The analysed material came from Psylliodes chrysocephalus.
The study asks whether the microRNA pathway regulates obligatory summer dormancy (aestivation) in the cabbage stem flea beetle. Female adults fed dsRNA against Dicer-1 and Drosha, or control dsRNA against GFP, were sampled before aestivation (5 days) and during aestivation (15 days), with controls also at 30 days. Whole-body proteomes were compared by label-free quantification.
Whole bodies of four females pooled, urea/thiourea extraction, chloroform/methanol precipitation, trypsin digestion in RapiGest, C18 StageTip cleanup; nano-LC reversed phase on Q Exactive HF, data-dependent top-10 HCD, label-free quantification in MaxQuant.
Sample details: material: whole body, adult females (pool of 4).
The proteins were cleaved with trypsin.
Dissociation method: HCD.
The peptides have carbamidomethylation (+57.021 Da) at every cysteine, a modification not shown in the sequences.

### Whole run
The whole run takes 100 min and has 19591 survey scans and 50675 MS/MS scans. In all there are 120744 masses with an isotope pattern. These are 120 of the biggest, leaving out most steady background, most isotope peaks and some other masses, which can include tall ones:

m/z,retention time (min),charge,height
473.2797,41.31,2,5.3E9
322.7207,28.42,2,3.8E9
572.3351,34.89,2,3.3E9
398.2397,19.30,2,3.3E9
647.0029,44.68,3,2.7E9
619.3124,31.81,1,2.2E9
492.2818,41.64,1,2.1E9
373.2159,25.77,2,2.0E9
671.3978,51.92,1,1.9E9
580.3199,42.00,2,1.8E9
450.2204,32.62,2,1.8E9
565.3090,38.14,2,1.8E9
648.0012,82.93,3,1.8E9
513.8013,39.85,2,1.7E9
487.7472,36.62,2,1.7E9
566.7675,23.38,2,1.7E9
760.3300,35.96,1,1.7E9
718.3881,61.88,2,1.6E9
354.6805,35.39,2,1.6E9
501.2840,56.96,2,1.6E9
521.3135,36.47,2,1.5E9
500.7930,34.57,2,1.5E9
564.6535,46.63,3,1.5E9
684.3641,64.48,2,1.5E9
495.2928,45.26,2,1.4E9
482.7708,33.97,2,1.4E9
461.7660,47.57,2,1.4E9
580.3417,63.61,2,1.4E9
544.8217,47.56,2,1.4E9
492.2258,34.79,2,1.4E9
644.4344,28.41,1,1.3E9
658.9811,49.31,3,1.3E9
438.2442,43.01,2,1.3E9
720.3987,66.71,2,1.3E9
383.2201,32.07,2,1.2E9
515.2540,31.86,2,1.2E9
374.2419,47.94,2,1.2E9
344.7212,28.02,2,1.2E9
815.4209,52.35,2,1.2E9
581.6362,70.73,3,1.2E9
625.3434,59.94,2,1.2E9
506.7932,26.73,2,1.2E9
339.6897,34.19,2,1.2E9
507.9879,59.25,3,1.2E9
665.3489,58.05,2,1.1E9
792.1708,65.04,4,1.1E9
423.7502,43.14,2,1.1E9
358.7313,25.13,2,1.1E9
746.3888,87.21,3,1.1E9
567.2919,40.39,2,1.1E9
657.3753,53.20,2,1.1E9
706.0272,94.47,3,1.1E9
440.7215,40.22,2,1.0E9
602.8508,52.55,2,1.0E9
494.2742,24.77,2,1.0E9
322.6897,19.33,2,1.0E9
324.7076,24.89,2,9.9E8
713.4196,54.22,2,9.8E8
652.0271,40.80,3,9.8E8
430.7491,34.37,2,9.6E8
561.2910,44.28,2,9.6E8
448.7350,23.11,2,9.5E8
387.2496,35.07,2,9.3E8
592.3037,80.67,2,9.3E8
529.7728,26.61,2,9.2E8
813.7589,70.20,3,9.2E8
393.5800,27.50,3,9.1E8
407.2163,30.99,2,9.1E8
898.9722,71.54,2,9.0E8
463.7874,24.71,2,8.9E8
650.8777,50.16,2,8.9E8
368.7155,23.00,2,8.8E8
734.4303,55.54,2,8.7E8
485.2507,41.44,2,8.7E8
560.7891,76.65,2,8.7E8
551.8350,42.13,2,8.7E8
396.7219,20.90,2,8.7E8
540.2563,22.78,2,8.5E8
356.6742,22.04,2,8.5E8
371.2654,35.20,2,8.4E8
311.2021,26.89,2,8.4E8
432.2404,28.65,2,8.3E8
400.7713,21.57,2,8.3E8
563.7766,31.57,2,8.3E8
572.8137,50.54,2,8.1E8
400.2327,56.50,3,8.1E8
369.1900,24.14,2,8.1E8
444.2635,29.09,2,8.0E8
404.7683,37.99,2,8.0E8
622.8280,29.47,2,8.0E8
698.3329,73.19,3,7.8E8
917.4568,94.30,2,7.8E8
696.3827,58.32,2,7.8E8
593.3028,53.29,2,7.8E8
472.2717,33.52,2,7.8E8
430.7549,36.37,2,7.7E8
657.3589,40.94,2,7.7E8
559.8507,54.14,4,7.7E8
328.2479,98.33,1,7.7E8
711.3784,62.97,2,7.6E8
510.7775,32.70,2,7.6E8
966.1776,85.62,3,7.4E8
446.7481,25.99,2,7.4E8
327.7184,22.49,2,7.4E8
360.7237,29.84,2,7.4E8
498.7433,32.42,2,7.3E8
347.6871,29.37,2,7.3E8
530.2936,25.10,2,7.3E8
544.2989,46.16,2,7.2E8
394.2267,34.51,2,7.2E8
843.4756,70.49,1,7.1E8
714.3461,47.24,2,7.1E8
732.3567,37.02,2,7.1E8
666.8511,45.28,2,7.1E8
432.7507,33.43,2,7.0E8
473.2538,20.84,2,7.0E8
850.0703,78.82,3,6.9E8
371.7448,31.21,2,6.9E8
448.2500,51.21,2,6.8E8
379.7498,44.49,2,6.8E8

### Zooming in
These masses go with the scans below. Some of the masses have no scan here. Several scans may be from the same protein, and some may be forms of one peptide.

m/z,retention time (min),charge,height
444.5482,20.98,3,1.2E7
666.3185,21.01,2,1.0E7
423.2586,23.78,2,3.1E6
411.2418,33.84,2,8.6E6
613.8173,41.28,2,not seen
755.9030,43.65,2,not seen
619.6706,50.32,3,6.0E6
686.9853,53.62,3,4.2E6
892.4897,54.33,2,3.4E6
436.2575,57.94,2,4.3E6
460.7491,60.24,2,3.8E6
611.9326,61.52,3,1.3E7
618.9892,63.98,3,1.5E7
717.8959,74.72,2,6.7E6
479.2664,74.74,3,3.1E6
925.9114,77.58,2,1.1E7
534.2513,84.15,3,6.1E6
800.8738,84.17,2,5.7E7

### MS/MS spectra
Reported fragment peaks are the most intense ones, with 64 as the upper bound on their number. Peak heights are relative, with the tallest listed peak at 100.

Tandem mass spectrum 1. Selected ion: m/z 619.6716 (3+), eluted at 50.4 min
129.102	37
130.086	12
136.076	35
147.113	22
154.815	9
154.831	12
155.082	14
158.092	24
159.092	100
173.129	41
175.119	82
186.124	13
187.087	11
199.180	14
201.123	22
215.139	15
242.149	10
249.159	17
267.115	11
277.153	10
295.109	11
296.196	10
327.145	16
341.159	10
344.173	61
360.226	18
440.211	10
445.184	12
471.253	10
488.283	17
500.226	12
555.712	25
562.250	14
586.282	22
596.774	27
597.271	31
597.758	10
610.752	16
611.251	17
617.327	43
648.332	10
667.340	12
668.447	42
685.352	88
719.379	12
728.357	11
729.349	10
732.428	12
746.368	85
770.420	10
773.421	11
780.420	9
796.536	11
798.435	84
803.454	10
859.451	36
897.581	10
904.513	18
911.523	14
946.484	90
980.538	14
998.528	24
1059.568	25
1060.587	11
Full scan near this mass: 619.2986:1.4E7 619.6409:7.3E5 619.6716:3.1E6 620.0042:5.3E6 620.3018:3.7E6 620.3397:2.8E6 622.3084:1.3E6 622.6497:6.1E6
Peaks accounted for:
  147.113 y1 +K
  360.226 y3 +NV
  488.283 y4 +Q
  617.327 y5 +E
  746.368 y6 +E
  859.451 y7 +L
  946.484 y8 +S
  1059.568 y9 +I
  186.124 b2 +GK
  586.282 b6
  685.352 b7 +V
  798.435 b8 +I
  911.523 b9 +I
  129.102 y1-H2O
  130.086 y1-NH3
  471.253 y4-NH3
  728.357 y6-H2O
  729.349 y6-NH3
  440.211 b5-NH3
  667.340 b7-H2O
  780.420 b8-H2O
  980.538 b10-H2O
  173.129 internal-IS-CO
  201.123 internal-IS
Sequences that fit: {"GKGVDEVIISLEEQNVK": "very high, 99%"}
From: Copper transport protein ATOX1 (PSYICH_LOCUS1878, A0A9P0G3G7)

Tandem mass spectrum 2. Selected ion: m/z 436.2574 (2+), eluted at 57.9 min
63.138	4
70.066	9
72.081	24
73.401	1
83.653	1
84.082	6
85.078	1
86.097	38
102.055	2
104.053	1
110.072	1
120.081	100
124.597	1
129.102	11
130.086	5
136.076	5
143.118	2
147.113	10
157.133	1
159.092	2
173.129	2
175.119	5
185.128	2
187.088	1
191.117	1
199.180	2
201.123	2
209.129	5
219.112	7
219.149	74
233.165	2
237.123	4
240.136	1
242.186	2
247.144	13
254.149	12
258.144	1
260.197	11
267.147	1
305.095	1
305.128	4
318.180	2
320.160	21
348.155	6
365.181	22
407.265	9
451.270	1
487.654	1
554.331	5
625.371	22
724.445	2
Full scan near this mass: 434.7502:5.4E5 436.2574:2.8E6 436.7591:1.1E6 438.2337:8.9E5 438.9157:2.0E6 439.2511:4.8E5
Peaks accounted for:
  147.113 y1 +K
  260.197 y2 +L
  407.265 y3 +F
  554.331 y4 +F
  625.371 y5 +A
  724.445 y6 +V
  247.144 b2 +FV
  318.180 b3 +A
  129.102 y1-H2O
  130.086 y1-NH3
  242.186 y2-H2O
  219.149 a2
  191.117 internal-AF-CO
  219.112 internal-AF
  72.081 imm. V
  84.082 imm. K-NH3
  86.097 imm. L/I
  120.081 imm. F
Sequences that fit: {"FVAFFLK": "very high, 99%"}
From: Rieske domain-containing protein (PSYICH_LOCUS3349, A0A9P0CKT7)

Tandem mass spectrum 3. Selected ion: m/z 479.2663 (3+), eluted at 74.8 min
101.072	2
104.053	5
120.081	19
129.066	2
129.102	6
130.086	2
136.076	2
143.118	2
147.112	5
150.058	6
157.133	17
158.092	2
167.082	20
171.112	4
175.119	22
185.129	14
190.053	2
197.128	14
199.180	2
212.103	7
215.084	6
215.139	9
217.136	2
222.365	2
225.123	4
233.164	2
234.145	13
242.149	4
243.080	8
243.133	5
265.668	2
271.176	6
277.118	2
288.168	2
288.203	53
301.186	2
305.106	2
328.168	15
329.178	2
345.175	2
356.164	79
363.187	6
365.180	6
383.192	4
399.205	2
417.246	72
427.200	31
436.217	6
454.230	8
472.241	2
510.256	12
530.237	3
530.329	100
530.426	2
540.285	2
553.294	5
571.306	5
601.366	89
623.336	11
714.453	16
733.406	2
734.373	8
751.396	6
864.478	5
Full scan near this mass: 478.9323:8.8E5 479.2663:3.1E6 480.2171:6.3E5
Peaks accounted for:
  147.112 y1 +K
  234.145 y2 +S
  363.187 y3 +E
  510.256 y4 +F
  623.336 y5 +L
  751.396 y6 +Q
  864.478 y7 +L
  243.133 b2 +EI
  472.241 b5 +GTA
  571.306 b6 +V
  129.102 y1-H2O
  130.086 y1-NH3
  345.175 y3-H2O
  734.373 y6-NH3
  225.123 b2-H2O
  383.192 b4-H2O
  454.230 b5-H2O
  553.294 b6-H2O
  215.139 a2
  101.072 imm. Q
  120.081 imm. F
Sequences that fit: {"EIGTAVLQLFESK picked at isotope +1": "very high, 99%"}
From: Rieske domain-containing protein (PSYICH_LOCUS3349, A0A9P0CKT7)

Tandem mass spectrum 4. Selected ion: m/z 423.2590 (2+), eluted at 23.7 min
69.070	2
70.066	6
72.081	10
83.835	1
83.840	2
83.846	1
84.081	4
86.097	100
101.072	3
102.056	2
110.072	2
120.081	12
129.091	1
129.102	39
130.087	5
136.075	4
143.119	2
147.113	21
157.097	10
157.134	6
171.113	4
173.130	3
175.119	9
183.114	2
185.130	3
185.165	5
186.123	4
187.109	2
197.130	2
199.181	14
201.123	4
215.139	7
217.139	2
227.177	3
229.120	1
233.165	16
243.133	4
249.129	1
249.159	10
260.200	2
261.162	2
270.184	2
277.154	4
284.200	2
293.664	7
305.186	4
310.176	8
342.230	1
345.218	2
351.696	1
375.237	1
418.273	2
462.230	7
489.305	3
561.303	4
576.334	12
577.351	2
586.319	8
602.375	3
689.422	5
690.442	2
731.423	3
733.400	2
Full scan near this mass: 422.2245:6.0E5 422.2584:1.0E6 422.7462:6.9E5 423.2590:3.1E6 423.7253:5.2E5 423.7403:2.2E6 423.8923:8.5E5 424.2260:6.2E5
Peaks accounted for:
  147.113 y1 +K
  305.186 y3 +GT
  418.273 y4 +I
  489.305 y5 +A
  576.334 y6 +S
  689.422 y7 +I
  345.218 y7²⁺
  157.097 b2 +GV
  270.184 b3 +I
  130.087 y1-NH3
  201.123 y4-NH3²⁺
  129.102 a2
  143.119 internal-IG-CO
  157.134 internal-AI-CO
  171.113 internal-IG
  185.130 internal-AI
  72.081 imm. V
  84.081 imm. K-NH3
  86.097 imm. L/I
Sequences that fit: {"GVISAIGTK": "very high, 99%"}
From: Rieske domain-containing protein (PSYICH_LOCUS3349, A0A9P0CKT7)

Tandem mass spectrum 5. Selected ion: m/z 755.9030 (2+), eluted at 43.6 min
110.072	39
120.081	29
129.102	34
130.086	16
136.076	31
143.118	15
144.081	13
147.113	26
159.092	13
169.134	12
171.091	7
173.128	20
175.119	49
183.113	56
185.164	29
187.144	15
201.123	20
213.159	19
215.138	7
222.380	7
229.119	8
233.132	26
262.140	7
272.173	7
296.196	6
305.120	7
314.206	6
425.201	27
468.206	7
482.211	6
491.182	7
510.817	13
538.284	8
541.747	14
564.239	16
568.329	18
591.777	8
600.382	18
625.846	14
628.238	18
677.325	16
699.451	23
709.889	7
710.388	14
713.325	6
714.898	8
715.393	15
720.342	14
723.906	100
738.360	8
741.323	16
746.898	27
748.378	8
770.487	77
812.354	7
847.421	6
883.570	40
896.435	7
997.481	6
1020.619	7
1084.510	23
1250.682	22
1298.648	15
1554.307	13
Peaks accounted for:
  147.113 y1 +K
  262.140 y2 +D
  425.201 y3 +Y
  896.435 y8
  997.481 y9 +T
  1084.510 y10 +S
  1298.648 y12 +TL
  213.159 b2 +IV
  314.206 b3 +T
  129.102 y1-H2O
  130.086 y1-NH3
  296.196 b3-H2O
  185.164 a2
  746.898 prec-H2O²⁺
  136.076 imm. Y
Sequences that fit: {"IVTLSTGATLEYDK": "high, 95%"}
From: Rieske domain-containing protein (PSYICH_LOCUS3349, A0A9P0CKT7)

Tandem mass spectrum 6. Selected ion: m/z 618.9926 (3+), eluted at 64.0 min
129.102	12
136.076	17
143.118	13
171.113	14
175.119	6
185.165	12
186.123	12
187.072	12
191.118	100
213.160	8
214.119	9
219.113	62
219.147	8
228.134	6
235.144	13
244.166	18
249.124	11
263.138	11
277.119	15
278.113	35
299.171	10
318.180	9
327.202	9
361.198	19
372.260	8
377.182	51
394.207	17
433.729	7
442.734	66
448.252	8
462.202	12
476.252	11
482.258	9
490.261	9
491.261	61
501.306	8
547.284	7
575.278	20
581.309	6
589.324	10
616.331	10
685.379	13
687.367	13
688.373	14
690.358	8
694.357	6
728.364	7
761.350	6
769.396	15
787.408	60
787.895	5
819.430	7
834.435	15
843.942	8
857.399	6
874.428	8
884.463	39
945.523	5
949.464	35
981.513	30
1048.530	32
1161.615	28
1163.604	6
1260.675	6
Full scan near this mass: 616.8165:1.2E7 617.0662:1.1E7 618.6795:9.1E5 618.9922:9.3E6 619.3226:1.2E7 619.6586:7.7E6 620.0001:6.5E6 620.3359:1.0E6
Peaks accounted for:
  244.166 y2 +PK
  372.260 y3 +K
  501.306 y4 +E
  616.331 y5 +D
  687.367 y6 +A
  834.435 y7 +F
  949.464 y8 +D
  1048.530 y9 +V
  1161.615 y10 +L
  581.309 y10²⁺
  1260.675 y11 +V
  769.396 y13²⁺ +YN
  219.113 b2 +AF
  318.180 b3 +V
  694.357 b6 +YNV
  129.102 y1-H2O
  191.118 a2
  327.202 internal-NVL
  377.182 internal-VYN
  476.252 internal-VYNV
  136.076 imm. Y
Sequences that fit: {"AFVYNVLVDFADEKPK": "very high, 99%"}
From: Ran-specific GTPase-activating protein (PSYICH_LOCUS12573, A0A9P0GJS2)

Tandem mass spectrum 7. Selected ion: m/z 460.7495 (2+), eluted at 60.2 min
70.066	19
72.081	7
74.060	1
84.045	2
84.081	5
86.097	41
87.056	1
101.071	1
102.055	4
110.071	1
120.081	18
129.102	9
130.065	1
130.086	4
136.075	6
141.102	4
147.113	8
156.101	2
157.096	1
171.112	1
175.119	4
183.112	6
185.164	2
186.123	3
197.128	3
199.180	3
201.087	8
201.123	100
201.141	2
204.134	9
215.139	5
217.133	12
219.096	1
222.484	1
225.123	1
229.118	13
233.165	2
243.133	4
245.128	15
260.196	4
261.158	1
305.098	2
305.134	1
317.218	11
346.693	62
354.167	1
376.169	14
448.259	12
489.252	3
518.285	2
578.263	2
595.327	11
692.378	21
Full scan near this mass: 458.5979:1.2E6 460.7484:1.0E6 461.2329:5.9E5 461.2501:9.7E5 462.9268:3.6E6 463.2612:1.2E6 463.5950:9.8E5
Peaks accounted for:
  147.113 y1 +K
  204.134 y2 +G
  317.218 y3 +I
  448.259 y4 +M
  595.327 y5 +F
  692.378 y6 +P
  346.693 y6²⁺
  229.118 b2 +DL
  129.102 y1-H2O
  130.086 y1-NH3
  186.123 y2-H2O
  201.123 a2
  171.112 internal-IG
  217.133 internal-PF-CO
  245.128 internal-PF
  376.169 internal-PFM
  489.252 internal-LPFM
  70.066 imm. P
  84.081 imm. K-NH3
  86.097 imm. L/I
  120.081 imm. F
Sequences that fit: {"DLPFMIGK": "high, 85%", "DLPFMLGK": "very low, 10%"}
From: Uncharacterized protein (PSYICH_LOCUS2602, A0A9P0CJT7)

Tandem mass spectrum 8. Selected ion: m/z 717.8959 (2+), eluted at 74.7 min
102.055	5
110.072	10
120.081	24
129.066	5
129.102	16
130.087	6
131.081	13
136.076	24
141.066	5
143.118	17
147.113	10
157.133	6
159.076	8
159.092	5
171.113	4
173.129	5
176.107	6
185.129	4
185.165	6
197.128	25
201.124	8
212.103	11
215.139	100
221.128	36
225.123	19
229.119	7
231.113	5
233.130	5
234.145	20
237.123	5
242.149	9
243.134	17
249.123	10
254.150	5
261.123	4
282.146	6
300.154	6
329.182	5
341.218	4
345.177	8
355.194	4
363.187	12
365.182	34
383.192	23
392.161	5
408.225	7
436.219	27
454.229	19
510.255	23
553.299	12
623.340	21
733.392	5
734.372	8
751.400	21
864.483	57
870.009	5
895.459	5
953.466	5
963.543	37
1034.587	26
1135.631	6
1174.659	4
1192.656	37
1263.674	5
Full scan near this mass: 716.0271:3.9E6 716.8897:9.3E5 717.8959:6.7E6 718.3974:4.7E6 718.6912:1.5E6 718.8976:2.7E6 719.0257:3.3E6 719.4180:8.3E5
Peaks accounted for:
  147.113 y1 +K
  234.145 y2 +S
  363.187 y3 +E
  510.255 y4 +F
  623.340 y5 +L
  751.400 y6 +Q
  864.483 y7 +L
  963.543 y8 +V
  1034.587 y9 +A
  1135.631 y10 +T
  1192.656 y11 +G
  243.134 b2 +EI
  300.154 b3 +G
  129.102 y1-H2O
  130.087 y1-NH3
  345.177 y3-H2O
  733.392 y6-H2O
  734.372 y6-NH3
  225.123 b2-H2O
  282.146 b3-H2O
  383.192 b4-H2O
  454.229 b5-H2O
  553.299 b6-H2O
  102.055 a1
  215.139 a2
  131.081 internal-GT-CO
  141.066 internal-GT-H2O
  143.118 internal-IG-CO
  159.076 internal-GT
  171.113 internal-IG
  242.149 internal-LQ
  329.182 internal-GTAV
  341.218 internal-VLQ
  120.081 imm. F
Sequences that fit: {"EIGTAVLQLFESK": "very high, 99%"}
From: Rieske domain-containing protein (PSYICH_LOCUS3349, A0A9P0CKT7)

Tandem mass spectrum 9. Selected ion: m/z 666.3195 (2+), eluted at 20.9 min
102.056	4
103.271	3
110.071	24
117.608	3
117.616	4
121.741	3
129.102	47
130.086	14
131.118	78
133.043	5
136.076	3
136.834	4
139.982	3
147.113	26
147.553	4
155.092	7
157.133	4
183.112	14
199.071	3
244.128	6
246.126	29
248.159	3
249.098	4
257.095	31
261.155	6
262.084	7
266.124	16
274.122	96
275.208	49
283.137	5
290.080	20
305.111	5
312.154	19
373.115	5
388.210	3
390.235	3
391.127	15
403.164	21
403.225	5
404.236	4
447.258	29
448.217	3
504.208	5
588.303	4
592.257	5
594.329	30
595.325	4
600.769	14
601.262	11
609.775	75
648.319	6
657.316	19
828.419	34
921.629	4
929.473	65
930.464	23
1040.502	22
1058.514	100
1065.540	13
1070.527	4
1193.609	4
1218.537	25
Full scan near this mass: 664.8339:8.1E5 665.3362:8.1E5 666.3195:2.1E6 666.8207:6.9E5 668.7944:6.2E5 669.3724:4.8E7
Peaks accounted for:
  147.113 y1 +K
  275.208 y2 +K
  390.235 y3 +D
  447.258 y4 +G
  594.329 y5 +F
  828.419 y7 +YA
  929.473 y8 +T
  1058.514 y9 +E
  1218.537 y10 +C
  609.775 y10²⁺
  274.122 b2 +LC
  403.164 b3 +E
  504.208 b4 +T
  129.102 y1-H2O
  130.086 y1-NH3
  1040.502 y9-H2O
  600.769 y10-H2O²⁺
  601.262 y10-NH3²⁺
  246.126 a2
  657.316 prec-H2O²⁺
  244.128 internal-DK
  262.084 internal-CE-CO
  290.080 internal-CE
  373.115 internal-CET-H2O
  391.127 internal-CET
  448.217 internal-FGDK
  102.056 imm. E
  133.043 imm. C(cam)
  136.076 imm. Y
Sequences that fit: {"LCETYAFGDKK": "very high, 99%"}
From: Translationally-controlled tumor protein homolog (PSYICH_LOCUS9064, A0A9P0GB22)

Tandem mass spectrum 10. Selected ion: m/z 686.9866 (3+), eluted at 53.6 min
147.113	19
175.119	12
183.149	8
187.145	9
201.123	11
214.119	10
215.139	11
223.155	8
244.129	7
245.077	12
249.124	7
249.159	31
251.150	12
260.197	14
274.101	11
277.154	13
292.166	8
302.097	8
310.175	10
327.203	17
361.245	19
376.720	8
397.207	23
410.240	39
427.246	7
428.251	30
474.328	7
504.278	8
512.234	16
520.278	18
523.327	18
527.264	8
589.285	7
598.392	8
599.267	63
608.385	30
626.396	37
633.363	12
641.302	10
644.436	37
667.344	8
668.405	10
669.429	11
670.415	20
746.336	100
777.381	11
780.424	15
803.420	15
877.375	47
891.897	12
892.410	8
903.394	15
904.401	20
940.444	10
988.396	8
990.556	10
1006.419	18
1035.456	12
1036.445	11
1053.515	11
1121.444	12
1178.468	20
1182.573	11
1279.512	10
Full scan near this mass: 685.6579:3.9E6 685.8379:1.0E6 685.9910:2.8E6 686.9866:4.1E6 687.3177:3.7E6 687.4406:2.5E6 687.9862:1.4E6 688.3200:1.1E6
Peaks accounted for:
  147.113 y1 +K
  310.175 y2 +Y
  397.207 y3 +S
  512.234 y4 +D
  599.267 y5 +S
  746.336 y6 +F
  877.375 y7 +M
  1006.419 y8 +E
  1121.444 y9 +D
  1178.468 y10 +G
  1279.512 y11 +T
  891.897 y15²⁺
  277.154 b2 +IY
  520.278 b4 +KD
  633.363 b5 +I
  780.424 b6 +F
  1053.515 b9 +TGD
  527.264 b9²⁺
  1182.573 b10 +E
  292.166 y2-H2O
  249.159 a2
  244.129 internal-KD
  245.077 internal-DE
  249.124 internal-FT
  274.101 internal-TGD
  302.097 internal-GDE
  504.278 internal-KDIF
Sequences that fit: {"IYKDIFTGDEMFSDSYK": "very high, 99%"}
From: Translationally-controlled tumor protein homolog (PSYICH_LOCUS9064, A0A9P0GB22)

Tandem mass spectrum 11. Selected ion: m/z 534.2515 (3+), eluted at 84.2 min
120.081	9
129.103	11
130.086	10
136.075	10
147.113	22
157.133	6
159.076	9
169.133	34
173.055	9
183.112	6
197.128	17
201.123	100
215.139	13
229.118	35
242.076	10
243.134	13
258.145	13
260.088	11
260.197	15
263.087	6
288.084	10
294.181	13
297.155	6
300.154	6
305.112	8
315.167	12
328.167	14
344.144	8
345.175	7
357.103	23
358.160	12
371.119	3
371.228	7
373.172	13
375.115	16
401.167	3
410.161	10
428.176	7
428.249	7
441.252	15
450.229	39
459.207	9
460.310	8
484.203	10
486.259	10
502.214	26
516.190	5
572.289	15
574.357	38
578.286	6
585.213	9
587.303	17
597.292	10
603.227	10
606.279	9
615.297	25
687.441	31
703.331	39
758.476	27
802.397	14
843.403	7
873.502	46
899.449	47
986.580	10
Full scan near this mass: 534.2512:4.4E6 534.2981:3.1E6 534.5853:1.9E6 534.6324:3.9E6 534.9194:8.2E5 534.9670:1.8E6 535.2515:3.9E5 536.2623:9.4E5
Peaks accounted for:
  147.113 y1 +K
  294.181 y2 +F
  441.252 y3 +F
  572.289 y4 +M
  703.331 y5 +M
  802.397 y6 +V
  899.449 y7 +P
  450.229 y7²⁺
  229.118 b2 +DI
  344.144 b3 +D
  401.167 b4 +G
  516.190 b5 +D
  603.227 b6 +S
  129.103 y1-H2O
  130.086 y1-NH3
  585.213 b6-H2O
  201.123 a2
  373.172 a4
  242.076 internal-GDS-H2O
  260.088 internal-GDS
  288.084 internal-DGD
  328.167 internal-PVM
  375.115 internal-DGDS
  459.207 internal-PVMM
  606.279 internal-PVMMF
  120.081 imm. F
Sequences that fit: {"DIDGDSVPVMMFFK": "very high, 99%"}
From: Translationally-controlled tumor protein homolog (PSYICH_LOCUS9064, A0A9P0GB22)

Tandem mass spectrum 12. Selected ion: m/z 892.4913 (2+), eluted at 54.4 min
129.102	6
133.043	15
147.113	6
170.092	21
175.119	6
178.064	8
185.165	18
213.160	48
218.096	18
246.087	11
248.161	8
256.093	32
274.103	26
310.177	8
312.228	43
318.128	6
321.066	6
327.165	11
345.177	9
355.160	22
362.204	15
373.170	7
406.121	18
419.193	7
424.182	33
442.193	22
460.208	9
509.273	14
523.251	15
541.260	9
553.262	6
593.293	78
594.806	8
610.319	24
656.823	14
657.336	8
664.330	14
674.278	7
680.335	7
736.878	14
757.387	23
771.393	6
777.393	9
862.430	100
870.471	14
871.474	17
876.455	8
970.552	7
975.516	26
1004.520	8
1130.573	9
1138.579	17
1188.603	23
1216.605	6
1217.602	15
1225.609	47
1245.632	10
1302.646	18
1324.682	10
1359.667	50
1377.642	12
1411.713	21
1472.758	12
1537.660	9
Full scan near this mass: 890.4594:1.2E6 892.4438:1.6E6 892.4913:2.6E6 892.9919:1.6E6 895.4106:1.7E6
Peaks accounted for:
  175.119 y1 +R
  777.393 y6
  876.455 y7 +V
  1004.520 y9 +GA
  1188.603 y11 +PS
  594.806 y11²⁺
  1245.632 y12 +G
  1302.646 y13 +G
  1359.667 y14 +G
  680.335 y14²⁺
  1472.758 y15 +I
  736.878 y15²⁺
  213.160 b2 +IV
  312.228 b3 +V
  185.165 a2
  133.043 imm. C(cam)
Sequences that fit: {"IVVIGGGPSGAVCVETLR": "very high, 99%"}
From: Rieske domain-containing protein (PSYICH_LOCUS3349, A0A9P0CKT7)
Likely also present: DGTVSVSYLPTAPGEYK [z=2] - y1 147.113, b3 274.103, y2 310.177, b4 373.170, y5 593.293, y6 664.330, y8 862.430, y9 975.516, y10 1138.579, y11 1225.609, y12 1324.682, y13 1411.713

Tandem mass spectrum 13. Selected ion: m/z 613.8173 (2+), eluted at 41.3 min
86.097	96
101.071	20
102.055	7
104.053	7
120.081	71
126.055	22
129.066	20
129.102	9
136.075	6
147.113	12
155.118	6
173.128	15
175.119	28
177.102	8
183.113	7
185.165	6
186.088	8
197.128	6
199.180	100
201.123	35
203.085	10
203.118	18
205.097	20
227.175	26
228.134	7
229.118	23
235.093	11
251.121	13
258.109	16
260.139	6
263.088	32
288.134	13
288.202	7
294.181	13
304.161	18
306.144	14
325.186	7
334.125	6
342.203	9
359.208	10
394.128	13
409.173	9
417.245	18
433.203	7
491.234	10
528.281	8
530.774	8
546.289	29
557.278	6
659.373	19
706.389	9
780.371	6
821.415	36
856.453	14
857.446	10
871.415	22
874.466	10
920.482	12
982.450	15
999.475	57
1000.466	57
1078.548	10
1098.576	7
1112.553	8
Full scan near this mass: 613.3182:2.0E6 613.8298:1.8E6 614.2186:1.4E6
Peaks accounted for:
  147.113 y1 +K
  294.181 y2 +F
  706.389 y6
  821.415 y7 +D
  920.482 y8 +V
  1078.548 y10 +GT
  205.097 b2 +FG
  306.144 b3 +T
  129.102 y1-H2O
  530.774 y10-H2O²⁺
  288.134 b3-H2O
  177.102 a2
  86.097 imm. L/I
  120.081 imm. F
Sequences that fit: {"FGTVDNANLFK picked at isotope +1": "very high, 99%"}
From: Ran-specific GTPase-activating protein (PSYICH_LOCUS12573, A0A9P0GJS2)

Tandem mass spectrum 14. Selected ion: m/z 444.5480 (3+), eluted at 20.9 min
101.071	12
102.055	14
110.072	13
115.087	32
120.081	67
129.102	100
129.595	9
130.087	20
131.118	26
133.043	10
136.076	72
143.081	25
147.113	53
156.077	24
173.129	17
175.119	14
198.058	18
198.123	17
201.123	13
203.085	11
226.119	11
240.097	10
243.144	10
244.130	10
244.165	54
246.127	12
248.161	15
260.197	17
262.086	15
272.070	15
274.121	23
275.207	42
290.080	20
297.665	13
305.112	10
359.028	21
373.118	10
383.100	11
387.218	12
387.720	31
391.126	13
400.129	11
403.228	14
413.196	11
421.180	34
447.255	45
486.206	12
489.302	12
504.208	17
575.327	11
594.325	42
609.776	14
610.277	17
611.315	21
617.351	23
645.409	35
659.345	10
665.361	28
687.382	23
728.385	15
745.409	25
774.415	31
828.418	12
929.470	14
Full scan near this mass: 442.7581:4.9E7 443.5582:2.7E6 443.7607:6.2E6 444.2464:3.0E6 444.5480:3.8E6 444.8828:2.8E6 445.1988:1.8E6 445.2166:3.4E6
The same neutral mass as scan 9, in a different charge state and at about the same time. Shared peaks include that scan's b4, y1, y2, y4, y5, y7, y8 and y10²⁺.
Peaks accounted for:
  147.113 y1 +K
  275.207 y2 +K
  447.255 y4 +GD
  594.325 y5 +F
  297.665 y5²⁺
  665.361 y6 +A
  828.418 y7 +Y
  929.470 y8 +T
  609.776 y10²⁺ +CE
  274.121 b2 +LC
  504.208 b4 +ET
  129.102 y1-H2O
  130.087 y1-NH3
  129.595 y2-NH3²⁺
  486.206 b4-H2O
  246.127 a2
  373.118 internal-CET-H2O
  391.126 internal-CET
  102.055 imm. E
  120.081 imm. F
  133.043 imm. C(cam)
  136.076 imm. Y
  610.277 y10²⁺ M+1
Sequences that fit: {"LCETYAFGDKK": "very high, 99%"}
From: Translationally-controlled tumor protein homolog (PSYICH_LOCUS9064, A0A9P0GB22)

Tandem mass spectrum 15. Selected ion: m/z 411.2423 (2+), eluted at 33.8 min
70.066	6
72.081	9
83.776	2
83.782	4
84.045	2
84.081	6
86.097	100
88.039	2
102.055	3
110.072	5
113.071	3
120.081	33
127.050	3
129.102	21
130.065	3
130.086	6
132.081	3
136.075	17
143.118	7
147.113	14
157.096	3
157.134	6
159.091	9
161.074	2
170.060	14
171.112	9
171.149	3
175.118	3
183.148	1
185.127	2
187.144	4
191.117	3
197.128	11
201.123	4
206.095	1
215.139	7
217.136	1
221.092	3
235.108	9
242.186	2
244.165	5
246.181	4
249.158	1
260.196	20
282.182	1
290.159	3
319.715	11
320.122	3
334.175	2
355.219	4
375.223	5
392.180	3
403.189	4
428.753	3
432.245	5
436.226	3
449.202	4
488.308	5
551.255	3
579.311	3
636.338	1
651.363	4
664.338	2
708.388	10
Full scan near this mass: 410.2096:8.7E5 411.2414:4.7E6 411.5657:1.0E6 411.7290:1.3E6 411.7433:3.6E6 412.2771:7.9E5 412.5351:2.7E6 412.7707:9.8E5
Peaks accounted for:
  147.113 y1 +K
  260.196 y2 +I
  375.223 y3 +D
  488.308 y4 +I
  651.363 y5 +Y
  708.388 y6 +G
  171.112 b2 +LG
  334.175 b3 +Y
  129.102 y1-H2O
  130.086 y1-NH3
  242.186 y2-H2O
  143.118 a2
  221.092 internal-GY
  392.180 internal-YID
  449.202 internal-GYID
  84.081 imm. K-NH3
  86.097 imm. L/I
  88.039 imm. D
  136.075 imm. Y
Sequences that fit: {"LGYIDIK": "very high, 98%"}
From: Uncharacterized protein (PSYICH_LOCUS4136, A0A9P0CJS2)

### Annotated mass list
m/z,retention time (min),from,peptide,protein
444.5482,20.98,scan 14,LCETYAFGDKK,Translationally-controlled tumor protein homolog (A0A9P0GB22)
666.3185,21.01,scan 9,LCETYAFGDKK,Translationally-controlled tumor protein homolog (A0A9P0GB22)
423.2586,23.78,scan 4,GVISAIGTK,Rieske domain-containing protein (A0A9P0CKT7)
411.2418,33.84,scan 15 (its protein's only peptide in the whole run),LGYIDIK,Uncharacterized protein (A0A9P0CJS2) (rests on one peptide)
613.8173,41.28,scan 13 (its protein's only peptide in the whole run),FGTVDNANLFK picked at isotope +1,Ran-specific GTPase-activating protein (A0A9P0GJS2) (rests on one peptide)
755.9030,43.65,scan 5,IVTLSTGATLEYDK,Rieske domain-containing protein (A0A9P0CKT7)
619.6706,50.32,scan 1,GKGVDEVIISLEEQNVK,Copper transport protein ATOX1 (A0A9P0G3G7)
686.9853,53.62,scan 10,IYKDIFTGDEMFSDSYK,Translationally-controlled tumor protein homolog (A0A9P0GB22)
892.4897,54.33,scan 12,IVVIGGGPSGAVCVETLR,Rieske domain-containing protein (A0A9P0CKT7)
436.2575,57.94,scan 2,FVAFFLK,Rieske domain-containing protein (A0A9P0CKT7)
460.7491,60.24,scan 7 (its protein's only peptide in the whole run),DLPFMIGK,Uncharacterized protein (A0A9P0CJT7) (rests on one peptide)
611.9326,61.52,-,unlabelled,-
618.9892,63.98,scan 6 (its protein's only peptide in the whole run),AFVYNVLVDFADEKPK,Ran-specific GTPase-activating protein (A0A9P0GJS2) (rests on one peptide)
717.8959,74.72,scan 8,EIGTAVLQLFESK,Rieske domain-containing protein (A0A9P0CKT7)
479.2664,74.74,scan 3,EIGTAVLQLFESK picked at isotope +1,Rieske domain-containing protein (A0A9P0CKT7)
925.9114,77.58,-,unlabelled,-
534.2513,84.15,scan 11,DIDGDSVPVMMFFK,Translationally-controlled tumor protein homolog (A0A9P0GB22)
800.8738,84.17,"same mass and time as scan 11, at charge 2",DIDGDSVPVMMFFK,Translationally-controlled tumor protein homolog (A0A9P0GB22)

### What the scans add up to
- Scans 2, 3, 4, 5, 8 and 12: 5 peptides of Rieske domain-containing protein (PSYICH_LOCUS3349, A0A9P0CKT7). These scans cover residues 65-73, 157-174, 239-252, 336-348 and 506-512 of its 560 residues.
- Scans 6 and 13: 2 peptides of Ran-specific GTPase-activating protein (PSYICH_LOCUS12573, A0A9P0GJS2). These scans cover residues 122-137 and 145-155 of its 226 residues.
- Scans 9, 10, 11 and 14: 3 peptides of Translationally-controlled tumor protein homolog (PSYICH_LOCUS9064, A0A9P0GB22). These scans cover residues 3-19, 74-84 and 151-164 of its 172 residues.